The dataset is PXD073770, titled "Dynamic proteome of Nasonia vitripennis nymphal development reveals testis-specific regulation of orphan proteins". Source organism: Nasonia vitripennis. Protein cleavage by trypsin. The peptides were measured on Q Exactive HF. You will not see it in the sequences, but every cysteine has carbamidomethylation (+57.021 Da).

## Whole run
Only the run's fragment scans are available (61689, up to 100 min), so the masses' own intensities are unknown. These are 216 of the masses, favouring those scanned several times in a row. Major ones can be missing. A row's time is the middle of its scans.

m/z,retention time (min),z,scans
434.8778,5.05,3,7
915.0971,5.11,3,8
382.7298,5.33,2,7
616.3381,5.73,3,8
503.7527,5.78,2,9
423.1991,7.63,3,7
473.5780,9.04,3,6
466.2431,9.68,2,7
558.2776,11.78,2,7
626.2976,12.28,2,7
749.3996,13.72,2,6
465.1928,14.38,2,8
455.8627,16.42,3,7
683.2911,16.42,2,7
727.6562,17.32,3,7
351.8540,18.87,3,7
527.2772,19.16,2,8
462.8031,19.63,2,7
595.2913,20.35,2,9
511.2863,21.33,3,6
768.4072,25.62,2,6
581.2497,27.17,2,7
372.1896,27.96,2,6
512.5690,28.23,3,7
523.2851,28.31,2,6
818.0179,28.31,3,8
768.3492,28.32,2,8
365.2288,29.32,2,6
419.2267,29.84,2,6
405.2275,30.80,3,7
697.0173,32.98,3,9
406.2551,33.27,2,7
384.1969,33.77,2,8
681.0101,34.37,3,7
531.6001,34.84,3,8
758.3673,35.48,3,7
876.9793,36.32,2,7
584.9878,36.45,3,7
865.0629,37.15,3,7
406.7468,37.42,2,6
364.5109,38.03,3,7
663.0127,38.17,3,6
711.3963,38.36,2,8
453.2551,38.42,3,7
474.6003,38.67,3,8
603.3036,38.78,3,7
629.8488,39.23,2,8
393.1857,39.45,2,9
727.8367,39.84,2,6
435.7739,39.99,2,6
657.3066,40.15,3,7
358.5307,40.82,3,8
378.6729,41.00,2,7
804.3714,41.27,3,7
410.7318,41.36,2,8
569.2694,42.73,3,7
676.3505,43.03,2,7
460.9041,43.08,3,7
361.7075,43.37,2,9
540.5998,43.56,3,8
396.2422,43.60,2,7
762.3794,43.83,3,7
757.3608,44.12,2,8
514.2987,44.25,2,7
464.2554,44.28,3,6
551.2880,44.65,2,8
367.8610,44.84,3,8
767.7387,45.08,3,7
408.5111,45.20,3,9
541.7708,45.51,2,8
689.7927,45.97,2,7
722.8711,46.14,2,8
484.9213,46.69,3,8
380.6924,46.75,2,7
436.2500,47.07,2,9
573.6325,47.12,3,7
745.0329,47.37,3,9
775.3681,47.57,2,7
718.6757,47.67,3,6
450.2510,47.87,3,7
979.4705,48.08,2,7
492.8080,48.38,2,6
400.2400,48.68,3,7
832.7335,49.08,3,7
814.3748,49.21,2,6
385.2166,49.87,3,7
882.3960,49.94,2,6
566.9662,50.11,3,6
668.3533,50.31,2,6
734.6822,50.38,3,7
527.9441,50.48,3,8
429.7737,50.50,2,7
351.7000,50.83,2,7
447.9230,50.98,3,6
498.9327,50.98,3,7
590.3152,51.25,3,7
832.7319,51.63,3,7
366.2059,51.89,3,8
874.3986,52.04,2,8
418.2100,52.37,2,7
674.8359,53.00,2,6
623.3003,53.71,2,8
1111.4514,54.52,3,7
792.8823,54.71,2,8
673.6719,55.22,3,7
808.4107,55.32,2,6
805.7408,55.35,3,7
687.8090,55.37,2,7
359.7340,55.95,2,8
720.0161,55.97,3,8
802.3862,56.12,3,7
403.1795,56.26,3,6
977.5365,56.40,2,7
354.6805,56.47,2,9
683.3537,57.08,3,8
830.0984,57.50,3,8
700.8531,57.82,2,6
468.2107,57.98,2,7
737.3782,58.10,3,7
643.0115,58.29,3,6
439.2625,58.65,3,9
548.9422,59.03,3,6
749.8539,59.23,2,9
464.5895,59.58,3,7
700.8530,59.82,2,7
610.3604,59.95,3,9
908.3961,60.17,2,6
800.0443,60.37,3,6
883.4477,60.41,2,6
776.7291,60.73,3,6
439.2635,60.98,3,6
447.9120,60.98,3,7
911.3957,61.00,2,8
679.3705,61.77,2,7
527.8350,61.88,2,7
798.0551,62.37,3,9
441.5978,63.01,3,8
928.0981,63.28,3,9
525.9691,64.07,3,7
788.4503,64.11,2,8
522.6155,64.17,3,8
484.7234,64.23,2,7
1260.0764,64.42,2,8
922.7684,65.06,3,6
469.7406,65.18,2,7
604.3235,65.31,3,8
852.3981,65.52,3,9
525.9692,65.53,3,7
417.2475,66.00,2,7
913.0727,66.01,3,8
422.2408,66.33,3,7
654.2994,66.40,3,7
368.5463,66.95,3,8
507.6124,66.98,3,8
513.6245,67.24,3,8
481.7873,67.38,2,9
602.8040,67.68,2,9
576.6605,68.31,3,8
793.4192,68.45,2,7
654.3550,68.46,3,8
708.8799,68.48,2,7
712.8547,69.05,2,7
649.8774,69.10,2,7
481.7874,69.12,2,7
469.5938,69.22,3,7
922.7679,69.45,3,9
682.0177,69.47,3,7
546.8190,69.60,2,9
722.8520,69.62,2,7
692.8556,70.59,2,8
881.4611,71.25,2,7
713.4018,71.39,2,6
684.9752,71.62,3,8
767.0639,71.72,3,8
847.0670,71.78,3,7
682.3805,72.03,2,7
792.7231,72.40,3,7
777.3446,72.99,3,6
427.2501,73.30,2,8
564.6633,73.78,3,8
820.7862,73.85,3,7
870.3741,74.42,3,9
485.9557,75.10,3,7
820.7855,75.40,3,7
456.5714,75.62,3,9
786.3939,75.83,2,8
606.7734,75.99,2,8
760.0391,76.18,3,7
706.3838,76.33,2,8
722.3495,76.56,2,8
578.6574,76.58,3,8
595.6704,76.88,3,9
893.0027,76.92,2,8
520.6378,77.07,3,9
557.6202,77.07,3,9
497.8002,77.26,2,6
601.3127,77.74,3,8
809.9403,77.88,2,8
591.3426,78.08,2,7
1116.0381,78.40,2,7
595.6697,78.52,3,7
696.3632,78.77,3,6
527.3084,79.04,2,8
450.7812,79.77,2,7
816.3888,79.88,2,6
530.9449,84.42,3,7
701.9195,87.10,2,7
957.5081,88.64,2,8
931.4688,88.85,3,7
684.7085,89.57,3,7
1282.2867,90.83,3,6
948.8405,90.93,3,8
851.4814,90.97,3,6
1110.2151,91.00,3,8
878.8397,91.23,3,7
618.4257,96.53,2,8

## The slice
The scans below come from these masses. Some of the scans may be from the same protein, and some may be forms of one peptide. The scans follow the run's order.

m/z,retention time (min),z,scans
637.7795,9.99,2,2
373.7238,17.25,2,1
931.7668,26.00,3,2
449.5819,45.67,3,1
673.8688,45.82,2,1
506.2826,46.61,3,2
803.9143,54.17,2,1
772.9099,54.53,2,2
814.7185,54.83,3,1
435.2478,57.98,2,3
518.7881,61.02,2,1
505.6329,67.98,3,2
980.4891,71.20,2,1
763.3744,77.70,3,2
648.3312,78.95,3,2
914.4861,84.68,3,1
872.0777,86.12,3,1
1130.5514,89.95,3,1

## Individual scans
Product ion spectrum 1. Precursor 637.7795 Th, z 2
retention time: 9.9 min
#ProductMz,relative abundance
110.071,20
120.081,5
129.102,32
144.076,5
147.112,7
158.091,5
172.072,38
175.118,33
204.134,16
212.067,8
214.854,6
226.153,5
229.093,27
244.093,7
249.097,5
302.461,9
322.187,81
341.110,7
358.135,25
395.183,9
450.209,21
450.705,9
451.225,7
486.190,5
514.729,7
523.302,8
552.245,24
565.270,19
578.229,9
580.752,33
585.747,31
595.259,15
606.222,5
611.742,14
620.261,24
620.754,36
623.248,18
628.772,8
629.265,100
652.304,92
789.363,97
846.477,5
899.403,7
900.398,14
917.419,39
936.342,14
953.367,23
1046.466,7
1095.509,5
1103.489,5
What it could be:
* NGGEQHSNEFR | 99%
Source protein: Maleylacetoacetate isomerase (100379088, A0A7M6W8G1)
Fragment ions: 110.071 H immonium, 120.081 F immonium, 144.076 a2, 158.091 y1-NH3, 172.072 b2, 175.118 y1, 212.067 b3-NH3, 229.093 b3, 244.093 int. NE, 322.187 y2, 341.110 b4-NH3, 358.135 b4, 395.183 y6++, 450.209 y7-H2O++, 450.705 y7-NH3++, 451.225 y3, 486.190 b5, 514.729 y8-H2O++, 552.245 y9++, 565.270 y4, 580.752 y10++, 595.259 a6, 606.222 b6-NH3, 623.248 b6, 628.772 precursor-H2O++, 629.265 precursor-NH3++, 652.304 y5, 789.363 y6, 899.403 y7-H2O, 900.398 y7-NH3, 917.419 y7, 936.342 b9-NH3, 953.367 b9, 1046.466 y8, 1103.489 y9

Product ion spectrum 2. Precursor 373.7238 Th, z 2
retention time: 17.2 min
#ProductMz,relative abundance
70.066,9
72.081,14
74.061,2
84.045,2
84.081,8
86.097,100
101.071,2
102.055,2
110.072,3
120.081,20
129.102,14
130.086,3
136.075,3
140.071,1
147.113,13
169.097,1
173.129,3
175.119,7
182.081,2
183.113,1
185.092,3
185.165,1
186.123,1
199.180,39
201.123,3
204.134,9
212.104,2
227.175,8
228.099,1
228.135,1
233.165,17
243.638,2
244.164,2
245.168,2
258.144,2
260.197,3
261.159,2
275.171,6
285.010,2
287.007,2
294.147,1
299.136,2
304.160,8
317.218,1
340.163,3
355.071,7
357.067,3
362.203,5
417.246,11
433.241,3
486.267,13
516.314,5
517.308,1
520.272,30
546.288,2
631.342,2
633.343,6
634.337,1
What it could be:
* LLSASAGK | 99%
Source protein: Maleylacetoacetate isomerase (100379088, A0A7M6W8G1)
Fragment ions: 84.081 K-NH3 immonium, 86.097 L/I immonium, 129.102 y1-H2O, 130.086 y1-NH3, 147.113 y1, 173.129 int. LS-CO, 183.113 int. LS-H2O, 186.123 y2-H2O, 199.180 a2, 201.123 int. LS, 204.134 y2, 227.175 b2, 258.144 y3-NH3, 275.171 y3, 362.203 y4, 433.241 y5, 520.272 y6

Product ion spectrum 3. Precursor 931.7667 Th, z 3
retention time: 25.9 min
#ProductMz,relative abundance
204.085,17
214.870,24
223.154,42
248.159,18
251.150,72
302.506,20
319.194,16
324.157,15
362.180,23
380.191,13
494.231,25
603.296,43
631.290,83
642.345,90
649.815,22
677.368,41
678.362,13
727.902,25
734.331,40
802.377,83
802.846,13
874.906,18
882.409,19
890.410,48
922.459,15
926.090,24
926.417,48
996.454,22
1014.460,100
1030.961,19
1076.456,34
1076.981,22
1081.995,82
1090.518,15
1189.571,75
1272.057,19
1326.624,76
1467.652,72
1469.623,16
What it could be:
* HLENHPAFTAAHPNNQPDCPPEATK | 90%
Source protein: Maleylacetoacetate isomerase (100379088, A0A7M6W8G1)
Fragment ions: 223.154 a2, 248.159 y2, 251.150 b2, 319.194 y3, 362.180 b3-H2O, 380.191 b3, 494.231 b4, 603.296 a5, 631.290 b5, 642.345 y6, 734.331 y13++, 802.377 y7, 802.846 y14++, 890.410 b16++, 926.090 precursor-NH3+++, 926.417 precursor-NH3+++ isotope, 996.454 b18++, 1014.460 y9, 1076.456 b19++, 1081.995 y20++, 1189.571 b11, 1272.057 y23++, 1326.624 b12, 1467.652 y13

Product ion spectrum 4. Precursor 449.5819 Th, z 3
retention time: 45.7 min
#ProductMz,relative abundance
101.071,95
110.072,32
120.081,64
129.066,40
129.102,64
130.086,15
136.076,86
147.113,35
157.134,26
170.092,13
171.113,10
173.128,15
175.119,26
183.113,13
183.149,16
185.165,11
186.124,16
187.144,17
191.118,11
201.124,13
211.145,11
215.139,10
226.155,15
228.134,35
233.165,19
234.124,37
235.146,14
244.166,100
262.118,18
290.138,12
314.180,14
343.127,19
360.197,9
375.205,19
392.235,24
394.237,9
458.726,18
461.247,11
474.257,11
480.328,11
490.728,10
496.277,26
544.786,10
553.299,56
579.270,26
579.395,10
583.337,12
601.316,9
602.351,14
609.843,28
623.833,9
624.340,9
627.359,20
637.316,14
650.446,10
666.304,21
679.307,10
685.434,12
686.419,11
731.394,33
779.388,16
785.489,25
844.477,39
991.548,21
What it could be:
* GAINFLEKTEPK | 99%
Source protein: 26S proteasome non-ATPase regulatory subunit 13 (A0A7M7QNS7)
Fragment ions: 101.071 a2, 120.081 F immonium, 129.066 b2, 129.102 y1-H2O, 130.086 y1-NH3, 147.113 y1, 226.155 y2-H2O, 228.134 int. IN, 234.124 int. NF-CO, 244.166 y2, 262.118 int. NF, 375.205 int. INF, 474.257 y4, 496.277 y8++, 544.786 y9-NH3++, 553.299 y9++, 602.351 y5, 609.843 y10++, 731.394 y6, 844.477 y7, 991.548 y8

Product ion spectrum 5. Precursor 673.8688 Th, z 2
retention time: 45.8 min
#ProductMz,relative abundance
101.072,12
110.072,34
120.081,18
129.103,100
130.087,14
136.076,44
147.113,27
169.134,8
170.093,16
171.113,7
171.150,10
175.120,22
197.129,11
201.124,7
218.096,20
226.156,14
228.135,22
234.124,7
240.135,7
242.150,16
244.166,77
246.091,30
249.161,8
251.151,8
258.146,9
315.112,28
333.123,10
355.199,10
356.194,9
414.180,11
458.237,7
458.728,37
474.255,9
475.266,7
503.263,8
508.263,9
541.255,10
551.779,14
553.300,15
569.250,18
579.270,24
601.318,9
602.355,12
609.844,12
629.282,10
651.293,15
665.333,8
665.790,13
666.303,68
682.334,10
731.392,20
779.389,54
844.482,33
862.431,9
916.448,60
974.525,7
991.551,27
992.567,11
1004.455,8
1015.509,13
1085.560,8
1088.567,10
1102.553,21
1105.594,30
The same neutral mass as scan 4, at another charge and at about the same time. The peaks in common include that scan's y2, y4, y5, y6, y7, y8, y9++ and y10++.
What it could be:
* GAINFLEKTEPK | 99%
Source protein: 26S proteasome non-ATPase regulatory subunit 13 (A0A7M7QNS7)
Fragment ions: 101.072 a2, 120.081 F immonium, 129.103 y1-H2O, 130.087 y1-NH3, 147.113 y1, 226.156 y2-H2O, 242.150 b3, 244.166 y2, 355.199 y3-H2O, 356.194 b4, 474.255 y4, 475.266 a5, 503.263 b5, 553.300 y9++, 602.355 y5, 609.844 y10++, 731.392 y6, 844.482 y7, 974.525 b9, 991.551 y8, 1085.560 b10-H2O, 1088.567 y9-NH3, 1105.594 y9
Likely interfering peptide: NMSVHLSPCFR, charge 2, m/z 674.32; its peaks: 175.120 y1, 246.091 b2, 333.123 b3, 569.250 b5, 579.270 y4, 666.303 y5, 682.334 b6, 779.389 y6, 916.448 y7, 1102.553 y9

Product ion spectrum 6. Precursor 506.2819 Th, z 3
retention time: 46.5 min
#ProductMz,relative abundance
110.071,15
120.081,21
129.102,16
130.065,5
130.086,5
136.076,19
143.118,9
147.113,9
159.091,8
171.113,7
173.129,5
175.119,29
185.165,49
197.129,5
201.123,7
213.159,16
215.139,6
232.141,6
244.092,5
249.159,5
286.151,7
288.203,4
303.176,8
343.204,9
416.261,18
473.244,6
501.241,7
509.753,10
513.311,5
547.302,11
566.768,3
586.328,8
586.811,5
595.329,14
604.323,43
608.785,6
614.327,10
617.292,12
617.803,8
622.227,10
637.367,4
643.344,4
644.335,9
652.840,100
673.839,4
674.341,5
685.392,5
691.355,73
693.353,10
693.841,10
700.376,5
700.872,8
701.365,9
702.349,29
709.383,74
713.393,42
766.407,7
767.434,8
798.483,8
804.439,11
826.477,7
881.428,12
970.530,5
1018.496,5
What it could be:
* VLDRTQISGMIQR | 99%
Source protein: 26S proteasome non-ATPase regulatory subunit 13 (A0A7M7QNS7)
Fragment ions: 173.129 int. IS-CO, 175.119 y1, 185.165 a2, 201.123 int. IS, 213.159 b2, 286.151 y2-NH3, 303.176 y2, 416.261 y3, 501.241 int. DRTQ, 547.302 y4, 586.811 y10-NH3++, 595.329 y10++, 604.323 y5, 652.840 y11++, 691.355 y6, 700.376 y12-H2O++, 700.872 y12-NH3++, 709.383 y12++, 713.393 b6, 798.483 a7, 804.439 y7, 826.477 b7, 970.530 b9

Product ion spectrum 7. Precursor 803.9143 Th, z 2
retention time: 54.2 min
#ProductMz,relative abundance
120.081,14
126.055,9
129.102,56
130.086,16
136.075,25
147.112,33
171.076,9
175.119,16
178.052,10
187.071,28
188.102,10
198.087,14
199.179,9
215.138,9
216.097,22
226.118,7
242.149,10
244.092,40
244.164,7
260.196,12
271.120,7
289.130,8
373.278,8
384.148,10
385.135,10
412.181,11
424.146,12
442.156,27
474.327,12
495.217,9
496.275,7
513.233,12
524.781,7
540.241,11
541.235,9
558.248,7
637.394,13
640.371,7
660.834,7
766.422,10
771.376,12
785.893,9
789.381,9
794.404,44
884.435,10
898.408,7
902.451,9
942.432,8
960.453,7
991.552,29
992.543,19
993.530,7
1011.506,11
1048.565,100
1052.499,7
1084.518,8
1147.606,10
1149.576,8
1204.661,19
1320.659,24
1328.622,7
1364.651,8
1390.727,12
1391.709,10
What it could be: not identified
Some peaks fit a peptide that may have been co-isolated: QSGEGVGPQEYTLIK, charge 2, m/z 803.41; its peaks: 147.112 y1, 216.097 b2, 260.196 y2, 373.278 y3, 474.327 y4, 558.248 b6, 637.394 y5, 991.552 y8, 1048.565 y9, 1204.661 y11, 1390.727 y13

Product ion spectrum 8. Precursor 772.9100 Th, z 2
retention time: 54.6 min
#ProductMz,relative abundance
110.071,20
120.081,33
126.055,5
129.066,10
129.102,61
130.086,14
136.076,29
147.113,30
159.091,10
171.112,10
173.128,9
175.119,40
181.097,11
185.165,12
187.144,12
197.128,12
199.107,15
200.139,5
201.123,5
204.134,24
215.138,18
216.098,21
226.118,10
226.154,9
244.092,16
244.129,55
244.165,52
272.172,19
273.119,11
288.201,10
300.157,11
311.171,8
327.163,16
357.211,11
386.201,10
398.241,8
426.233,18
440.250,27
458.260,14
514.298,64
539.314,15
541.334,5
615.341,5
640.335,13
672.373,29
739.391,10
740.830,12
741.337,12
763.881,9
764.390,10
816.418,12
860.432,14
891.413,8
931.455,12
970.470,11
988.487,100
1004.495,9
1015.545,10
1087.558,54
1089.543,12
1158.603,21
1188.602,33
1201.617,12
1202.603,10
What it could be:
* SGVLTVGCVGTPNVGK | 99%
Source protein: Guanine nucleotide-binding protein-like 1 (A0A7M7H954)
Fragment ions: 129.102 y1-H2O, 130.086 y1-NH3, 147.113 y1, 171.112 int. TP-CO, 173.128 int. TV-CO, 181.097 int. TP-H2O, 187.144 int. LT-CO, 197.128 int. LT-H2O, 199.107 int. TP, 201.123 int. TV, 204.134 y2, 215.138 int. LT, 226.118 b3-H2O, 244.129 b3, 311.171 int. PNV, 357.211 b4, 440.250 b5-H2O, 458.260 b5, 514.298 y5, 539.314 b6-H2O, 615.341 y6, 672.373 y7, 764.390 precursor-NH3++, 970.470 y10-H2O, 988.487 y10, 1087.558 y11, 1188.602 y12

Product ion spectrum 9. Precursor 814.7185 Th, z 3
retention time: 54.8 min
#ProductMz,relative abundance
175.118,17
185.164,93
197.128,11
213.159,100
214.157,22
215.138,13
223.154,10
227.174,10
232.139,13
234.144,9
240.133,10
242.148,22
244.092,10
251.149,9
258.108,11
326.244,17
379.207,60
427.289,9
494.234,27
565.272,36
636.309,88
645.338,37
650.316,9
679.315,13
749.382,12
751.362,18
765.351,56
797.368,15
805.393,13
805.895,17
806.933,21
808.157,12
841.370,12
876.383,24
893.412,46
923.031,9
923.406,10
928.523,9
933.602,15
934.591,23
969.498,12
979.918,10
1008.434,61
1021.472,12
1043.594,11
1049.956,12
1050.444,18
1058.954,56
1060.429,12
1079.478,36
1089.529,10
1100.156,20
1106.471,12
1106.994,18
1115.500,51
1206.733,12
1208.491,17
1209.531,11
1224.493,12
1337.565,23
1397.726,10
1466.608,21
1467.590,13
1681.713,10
What it could be:
* VLLTGNYSKEEEADQEAADFGR | 99%
Source protein: Guanine nucleotide-binding protein-like 1 (A0A7M7H954)
Fragment ions: 175.118 y1, 185.164 a2, 197.128 int. LT-H2O, 213.159 b2, 215.138 int. LT, 227.174 int. LL, 232.139 y2, 244.092 int. DQ, 258.108 int. QE, 326.244 b3, 379.207 y3, 427.289 b4, 494.234 y4, 565.272 y5, 636.309 y6, 765.351 y7, 841.370 y15++, 876.383 y8-NH3, 893.412 y8, 979.918 y17++, 1008.434 y9, 1049.956 y19-H2O++, 1050.444 y19-NH3++, 1058.954 y19++, 1079.478 y10, 1106.994 y20-NH3++, 1115.500 y20++, 1337.565 y12, 1466.608 y13, 1681.713 y15

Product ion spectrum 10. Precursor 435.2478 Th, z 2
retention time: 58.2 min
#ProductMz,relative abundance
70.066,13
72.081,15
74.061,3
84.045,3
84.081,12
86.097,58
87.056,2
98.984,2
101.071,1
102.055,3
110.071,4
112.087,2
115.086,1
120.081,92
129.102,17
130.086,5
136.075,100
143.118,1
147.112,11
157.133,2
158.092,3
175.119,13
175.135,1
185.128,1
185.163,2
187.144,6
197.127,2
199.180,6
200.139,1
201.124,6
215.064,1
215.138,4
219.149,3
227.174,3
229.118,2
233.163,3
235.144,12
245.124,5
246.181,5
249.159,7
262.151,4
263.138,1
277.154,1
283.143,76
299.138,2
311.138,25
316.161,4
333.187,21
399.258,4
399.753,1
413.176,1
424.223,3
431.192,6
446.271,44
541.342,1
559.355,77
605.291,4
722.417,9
What it could be:
* FYLLASR | 99%
Source protein: 26S proteasome non-ATPase regulatory subunit 13 (A0A7M7QNS7)
Fragment ions: 86.097 L/I immonium, 112.087 R-NH3 immonium, 120.081 F immonium, 136.075 Y immonium, 157.133 int. LA-CO, 158.092 y1-NH3, 175.119 y1, 185.128 int. LA, 199.180 int. LL-CO, 227.174 int. LL, 245.124 y2-NH3, 249.159 int. YL-CO, 262.151 y2, 277.154 int. YL, 283.143 a2, 311.138 b2, 316.161 y3-NH3, 333.187 y3, 424.223 b3, 446.271 y4, 541.342 y5-H2O, 559.355 y5, 722.417 y6

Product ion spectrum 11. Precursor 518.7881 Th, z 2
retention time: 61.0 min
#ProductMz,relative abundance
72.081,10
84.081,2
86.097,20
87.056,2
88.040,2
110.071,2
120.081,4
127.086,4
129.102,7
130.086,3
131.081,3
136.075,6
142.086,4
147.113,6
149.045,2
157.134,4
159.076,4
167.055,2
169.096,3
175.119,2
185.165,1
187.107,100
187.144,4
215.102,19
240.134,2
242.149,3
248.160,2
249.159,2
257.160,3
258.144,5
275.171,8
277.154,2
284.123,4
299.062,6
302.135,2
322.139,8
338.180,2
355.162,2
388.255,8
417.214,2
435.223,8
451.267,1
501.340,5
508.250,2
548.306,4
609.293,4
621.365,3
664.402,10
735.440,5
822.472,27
What it could be:
* DVSAYLLQK | 99%
Source protein: 26S proteasome non-ATPase regulatory subunit 13 (A0A7M7QNS7)
Fragment ions: 72.081 V immonium, 84.081 K-NH3 immonium, 86.097 L/I immonium, 88.040 a1, 129.102 y1-H2O, 130.086 y1-NH3, 131.081 int. SA-CO, 136.075 Y immonium, 147.113 y1, 159.076 int. SA, 187.107 a2, 215.102 b2, 242.149 int. LQ, 249.159 int. YL-CO, 257.160 y2-H2O, 258.144 y2-NH3, 275.171 y2, 277.154 int. YL, 284.123 b3-H2O, 302.135 b3, 322.139 int. SAY, 355.162 b4-H2O, 388.255 y3, 435.223 int. SAYL, 501.340 y4, 664.402 y5, 735.440 y6, 822.472 y7

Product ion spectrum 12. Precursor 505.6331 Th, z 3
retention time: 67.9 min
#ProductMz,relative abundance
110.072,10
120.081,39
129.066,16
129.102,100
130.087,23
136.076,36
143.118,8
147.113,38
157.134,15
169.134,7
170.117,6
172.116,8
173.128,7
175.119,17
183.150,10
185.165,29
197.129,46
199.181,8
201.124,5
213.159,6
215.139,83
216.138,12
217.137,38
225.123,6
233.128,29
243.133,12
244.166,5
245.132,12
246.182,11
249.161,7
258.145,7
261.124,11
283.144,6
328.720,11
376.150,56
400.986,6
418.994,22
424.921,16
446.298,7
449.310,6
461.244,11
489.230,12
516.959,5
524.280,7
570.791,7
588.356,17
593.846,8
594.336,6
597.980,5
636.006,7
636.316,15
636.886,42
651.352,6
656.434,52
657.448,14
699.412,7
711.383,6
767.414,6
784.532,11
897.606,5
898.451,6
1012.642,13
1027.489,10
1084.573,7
What it could be:
* EIPYDIKPISLVK | 99%
Source protein: Maleylacetoacetate isomerase (100379088, A0A7M6W8G1)
Fragment ions: 129.102 y1-H2O, 130.087 y1-NH3, 136.076 Y immonium, 147.113 y1, 215.139 a2, 225.123 b2-H2O, 243.133 b2, 246.182 y2, 328.720 y6++, 376.150 int. PYD, 424.921 y11+++, 446.298 y4, 449.310 y8++, 588.356 y10++, 636.886 y11++, 656.434 y6, 784.532 y7, 897.606 y8, 1012.642 y9

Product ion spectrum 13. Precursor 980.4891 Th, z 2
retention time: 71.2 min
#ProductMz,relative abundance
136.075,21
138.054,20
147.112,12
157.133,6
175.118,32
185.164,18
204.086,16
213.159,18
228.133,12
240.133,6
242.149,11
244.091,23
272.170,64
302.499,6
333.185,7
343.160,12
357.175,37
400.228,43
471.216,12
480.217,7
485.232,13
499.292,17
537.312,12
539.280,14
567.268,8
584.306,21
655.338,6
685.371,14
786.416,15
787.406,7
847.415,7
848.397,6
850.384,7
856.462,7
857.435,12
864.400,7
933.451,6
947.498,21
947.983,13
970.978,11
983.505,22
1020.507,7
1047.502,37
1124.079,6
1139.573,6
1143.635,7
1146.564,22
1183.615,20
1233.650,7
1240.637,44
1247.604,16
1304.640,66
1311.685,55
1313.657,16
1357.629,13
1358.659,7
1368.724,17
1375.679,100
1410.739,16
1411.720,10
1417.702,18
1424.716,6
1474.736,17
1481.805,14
What it could be:
* GAIDQVAGTVNM[Oxidation]TWVQPR with an M+1 precursor | 99%
Source protein: 26S proteasome non-ATPase regulatory subunit 13 (A0A7M7QNS7)
Fragment ions: 175.118 y1, 228.133 int. QV, 242.149 b3, 244.091 int. DQ, 272.170 y2, 343.160 int. DQV, 357.175 b4, 400.228 y3, 485.232 b5, 499.292 y4, 567.268 b6-NH3, 584.306 b6, 655.338 b7, 685.371 y5, 786.416 y6, 933.451 y7, 947.983 precursor-CH4SO++, 970.978 precursor-H2O++, 983.505 y8-CH4SO, 1047.502 y8, 1146.564 y9, 1183.615 y10-CH4SO, 1240.637 y11-CH4SO, 1247.604 y10, 1304.640 y11, 1358.659 y12-NH3, 1375.679 y12, 1410.739 y13-CH4SO, 1474.736 y13

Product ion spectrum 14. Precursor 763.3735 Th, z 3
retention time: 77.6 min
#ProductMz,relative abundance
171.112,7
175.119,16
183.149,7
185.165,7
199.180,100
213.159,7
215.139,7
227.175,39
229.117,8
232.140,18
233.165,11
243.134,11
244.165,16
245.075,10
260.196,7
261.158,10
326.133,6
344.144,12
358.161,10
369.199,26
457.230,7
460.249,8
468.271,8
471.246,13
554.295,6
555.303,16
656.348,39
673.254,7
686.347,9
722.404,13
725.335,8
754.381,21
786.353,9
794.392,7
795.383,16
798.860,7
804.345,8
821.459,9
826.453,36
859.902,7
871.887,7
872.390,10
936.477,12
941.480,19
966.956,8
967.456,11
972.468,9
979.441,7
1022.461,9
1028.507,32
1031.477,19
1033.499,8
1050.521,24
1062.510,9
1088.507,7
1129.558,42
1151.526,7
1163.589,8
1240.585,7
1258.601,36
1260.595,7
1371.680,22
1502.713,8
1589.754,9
What it could be:
* IIEDVESMLETSDGITSVHGR | 99%
Source protein: 26S proteasome non-ATPase regulatory subunit 13 (A0A7M7QNS7)
Fragment ions: 171.112 int. GI, 175.119 y1, 199.180 a2, 215.139 int. IT, 227.175 b2, 229.117 int. VE, 232.140 y2, 243.134 int. IE, 245.075 int. ED, 326.133 int. EDV-H2O, 344.144 int. EDV, 358.161 int. IED, 369.199 y3, 457.230 int. IEDV, 468.271 y4, 471.246 b4, 555.303 y5, 656.348 y6, 686.347 y13++, 795.383 y15++, 826.453 y8, 859.902 y16++, 941.480 y9, 966.956 y18++, 967.456 y18++ isotope, 1022.461 y19-H2O++, 1028.507 y10, 1031.477 y19++, 1129.558 y11, 1240.585 y12-H2O, 1258.601 y12, 1260.595 b11, 1371.680 y13, 1502.713 y14, 1589.754 y15

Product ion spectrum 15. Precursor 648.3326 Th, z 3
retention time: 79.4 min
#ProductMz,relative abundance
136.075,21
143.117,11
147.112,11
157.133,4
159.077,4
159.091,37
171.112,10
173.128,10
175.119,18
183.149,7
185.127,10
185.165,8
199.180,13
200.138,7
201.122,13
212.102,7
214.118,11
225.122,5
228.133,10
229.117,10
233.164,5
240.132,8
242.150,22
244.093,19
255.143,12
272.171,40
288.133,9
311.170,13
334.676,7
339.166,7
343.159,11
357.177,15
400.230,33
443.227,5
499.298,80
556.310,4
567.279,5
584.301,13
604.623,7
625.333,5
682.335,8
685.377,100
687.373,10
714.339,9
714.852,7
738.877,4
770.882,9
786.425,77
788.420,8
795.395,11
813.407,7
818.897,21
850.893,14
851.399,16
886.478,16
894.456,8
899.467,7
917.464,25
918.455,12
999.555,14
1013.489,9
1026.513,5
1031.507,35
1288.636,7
What it could be:
* GAIDQVAGTVNMTWVQPR | 99%
Source protein: 26S proteasome non-ATPase regulatory subunit 13 (A0A7M7QNS7)
Fragment ions: 143.117 int. VA-CO, 157.133 int. AI-CO, 159.077 int. GT, 159.091 W immonium, 171.112 int. VA, 173.128 int. TV-CO, 175.119 y1, 185.127 int. AI, 200.138 int. QV-CO, 201.122 int. TV, 214.118 int. VN, 228.133 int. QV, 229.117 int. ID, 242.150 b3, 244.093 int. DQ, 255.143 y2-NH3, 272.171 y2, 288.133 int. TW, 334.676 y5-NH3++, 339.166 b4-H2O, 343.159 int. DQV, 357.177 b4, 400.230 y3, 499.298 y4, 556.310 a6, 567.279 b6-NH3, 584.301 b6, 685.377 y5, 786.425 y6, 795.395 b9-H2O, 813.407 b9, 917.464 y7, 1013.489 y8-H2O, 1026.513 b11, 1031.507 y8, 1288.636 y11

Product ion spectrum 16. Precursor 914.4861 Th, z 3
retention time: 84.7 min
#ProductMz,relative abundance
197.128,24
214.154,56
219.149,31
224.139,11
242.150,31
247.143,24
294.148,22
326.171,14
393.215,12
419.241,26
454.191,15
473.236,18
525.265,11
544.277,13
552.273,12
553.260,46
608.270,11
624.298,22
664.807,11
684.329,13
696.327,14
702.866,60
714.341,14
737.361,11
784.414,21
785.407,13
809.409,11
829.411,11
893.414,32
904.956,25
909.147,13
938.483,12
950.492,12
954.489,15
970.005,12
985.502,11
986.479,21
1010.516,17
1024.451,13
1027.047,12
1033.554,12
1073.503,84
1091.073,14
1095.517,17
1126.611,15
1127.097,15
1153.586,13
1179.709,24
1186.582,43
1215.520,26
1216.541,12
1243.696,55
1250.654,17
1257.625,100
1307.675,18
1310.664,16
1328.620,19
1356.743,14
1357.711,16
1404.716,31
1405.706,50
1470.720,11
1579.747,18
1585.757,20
What it could be:
* QLTFAEISQETHLPIGEVELLVM[Oxidation]K | 90%
Source protein: 26S proteasome non-ATPase regulatory subunit 13 (A0A7M7QNS7)
Fragment ions: 214.154 a2, 224.139 b2-H2O, 242.150 b2, 294.148 y2, 326.171 b3-NH3, 393.215 y3, 473.236 b4-NH3, 544.277 b5-NH3, 684.329 b12-H2O++, 785.407 b7-H2O, 970.005 y17++, 1033.554 y9, 1091.073 y19++, 1126.611 y20++, 1243.696 y11, 1250.654 y22++

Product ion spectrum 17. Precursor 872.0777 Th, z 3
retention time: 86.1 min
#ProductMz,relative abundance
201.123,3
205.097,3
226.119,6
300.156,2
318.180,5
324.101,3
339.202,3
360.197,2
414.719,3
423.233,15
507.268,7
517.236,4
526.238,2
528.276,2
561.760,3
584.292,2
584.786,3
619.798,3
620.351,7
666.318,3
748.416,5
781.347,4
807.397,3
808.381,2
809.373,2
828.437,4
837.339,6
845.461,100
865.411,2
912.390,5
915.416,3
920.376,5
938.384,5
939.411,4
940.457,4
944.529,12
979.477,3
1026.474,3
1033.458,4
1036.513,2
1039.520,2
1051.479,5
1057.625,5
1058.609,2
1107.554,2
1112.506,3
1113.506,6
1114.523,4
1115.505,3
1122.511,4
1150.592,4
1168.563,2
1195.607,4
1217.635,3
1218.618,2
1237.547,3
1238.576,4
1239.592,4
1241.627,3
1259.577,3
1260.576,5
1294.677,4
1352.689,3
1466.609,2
What it could be:
* YCVGDEITLADCCLVPQIFNAR | 99%
Source protein: Maleylacetoacetate isomerase (100379088, A0A7M6W8G1)
Fragment ions: 226.119 int. PQ, 300.156 int. LAD, 324.101 b2, 339.202 int. PQI, 360.197 y3, 414.719 y7-NH3++, 423.233 y7++, 507.268 y4, 620.351 y5, 748.416 y6, 828.437 y7-NH3, 837.339 b7, 845.461 y7, 920.376 b8-H2O, 938.384 b8, 944.529 y8, 1033.458 b9-H2O, 1051.479 b9, 1057.625 y9, 1122.511 b10, 1217.635 y10, 1237.547 b11

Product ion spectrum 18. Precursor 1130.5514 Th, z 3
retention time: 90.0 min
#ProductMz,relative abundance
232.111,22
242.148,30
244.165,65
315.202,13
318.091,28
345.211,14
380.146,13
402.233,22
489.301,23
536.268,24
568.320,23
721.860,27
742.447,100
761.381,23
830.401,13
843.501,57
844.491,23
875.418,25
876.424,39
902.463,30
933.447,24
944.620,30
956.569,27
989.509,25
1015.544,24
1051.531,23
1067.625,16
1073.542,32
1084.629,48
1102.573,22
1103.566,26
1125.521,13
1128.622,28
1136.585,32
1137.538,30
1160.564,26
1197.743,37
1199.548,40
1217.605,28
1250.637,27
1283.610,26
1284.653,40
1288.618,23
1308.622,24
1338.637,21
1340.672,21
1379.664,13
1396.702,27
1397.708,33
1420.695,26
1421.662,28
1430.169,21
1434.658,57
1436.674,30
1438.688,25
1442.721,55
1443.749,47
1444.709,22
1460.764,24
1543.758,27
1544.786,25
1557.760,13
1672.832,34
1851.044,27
What it could be: unidentified

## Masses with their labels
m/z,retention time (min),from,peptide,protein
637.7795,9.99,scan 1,NGGEQHSNEFR,Maleylacetoacetate isomerase (A0A7M6W8G1)
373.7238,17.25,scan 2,LLSASAGK,Maleylacetoacetate isomerase (A0A7M6W8G1)
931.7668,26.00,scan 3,HLENHPAFTAAHPNNQPDCPPEATK,Maleylacetoacetate isomerase (A0A7M6W8G1)
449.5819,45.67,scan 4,GAINFLEKTEPK,26S proteasome non-ATPase regulatory subunit 13 (A0A7M7QNS7)
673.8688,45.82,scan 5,GAINFLEKTEPK,26S proteasome non-ATPase regulatory subunit 13 (A0A7M7QNS7)
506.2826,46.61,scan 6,VLDRTQISGMIQR,26S proteasome non-ATPase regulatory subunit 13 (A0A7M7QNS7)
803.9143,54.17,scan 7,not assigned,-
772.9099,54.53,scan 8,SGVLTVGCVGTPNVGK,Guanine nucleotide-binding protein-like 1 (A0A7M7H954)
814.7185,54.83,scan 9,VLLTGNYSKEEEADQEAADFGR,Guanine nucleotide-binding protein-like 1 (A0A7M7H954)
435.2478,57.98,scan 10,FYLLASR,26S proteasome non-ATPase regulatory subunit 13 (A0A7M7QNS7)
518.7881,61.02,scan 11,DVSAYLLQK,26S proteasome non-ATPase regulatory subunit 13 (A0A7M7QNS7)
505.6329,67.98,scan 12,EIPYDIKPISLVK,Maleylacetoacetate isomerase (A0A7M6W8G1)
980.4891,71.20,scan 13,GAIDQVAGTVNM[Oxidation]TWVQPR with an M+1 precursor,26S proteasome non-ATPase regulatory subunit 13 (A0A7M7QNS7)
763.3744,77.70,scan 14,IIEDVESMLETSDGITSVHGR,26S proteasome non-ATPase regulatory subunit 13 (A0A7M7QNS7)
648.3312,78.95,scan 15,GAIDQVAGTVNMTWVQPR,26S proteasome non-ATPase regulatory subunit 13 (A0A7M7QNS7)
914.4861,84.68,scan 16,QLTFAEISQETHLPIGEVELLVM[Oxidation]K,26S proteasome non-ATPase regulatory subunit 13 (A0A7M7QNS7)
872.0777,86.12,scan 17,YCVGDEITLADCCLVPQIFNAR,Maleylacetoacetate isomerase (A0A7M6W8G1)
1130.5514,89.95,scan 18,not assigned,-

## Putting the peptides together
- Scans 1, 2, 3, 12 and 17: 5 peptides of Maleylacetoacetate isomerase (100379088, A0A7M6W8G1). These scans cover residues 29-52, 146-175 and 193-217 of its 217 residues.
- Scans 4, 5, 6, 10, 11, 13, 14, 15 and 16: 7 peptides of 26S proteasome non-ATPase regulatory subunit 13 (A0A7M7QNS7). These scans cover residues 9-17, 99-110, 142-169, 298-321 and 330-360 of its 385 residues.
- Scans 8 and 9: 2 peptides of Guanine nucleotide-binding protein-like 1 (A0A7M7H954). These scans cover residues 29-50 and 329-344 of its 578 residues.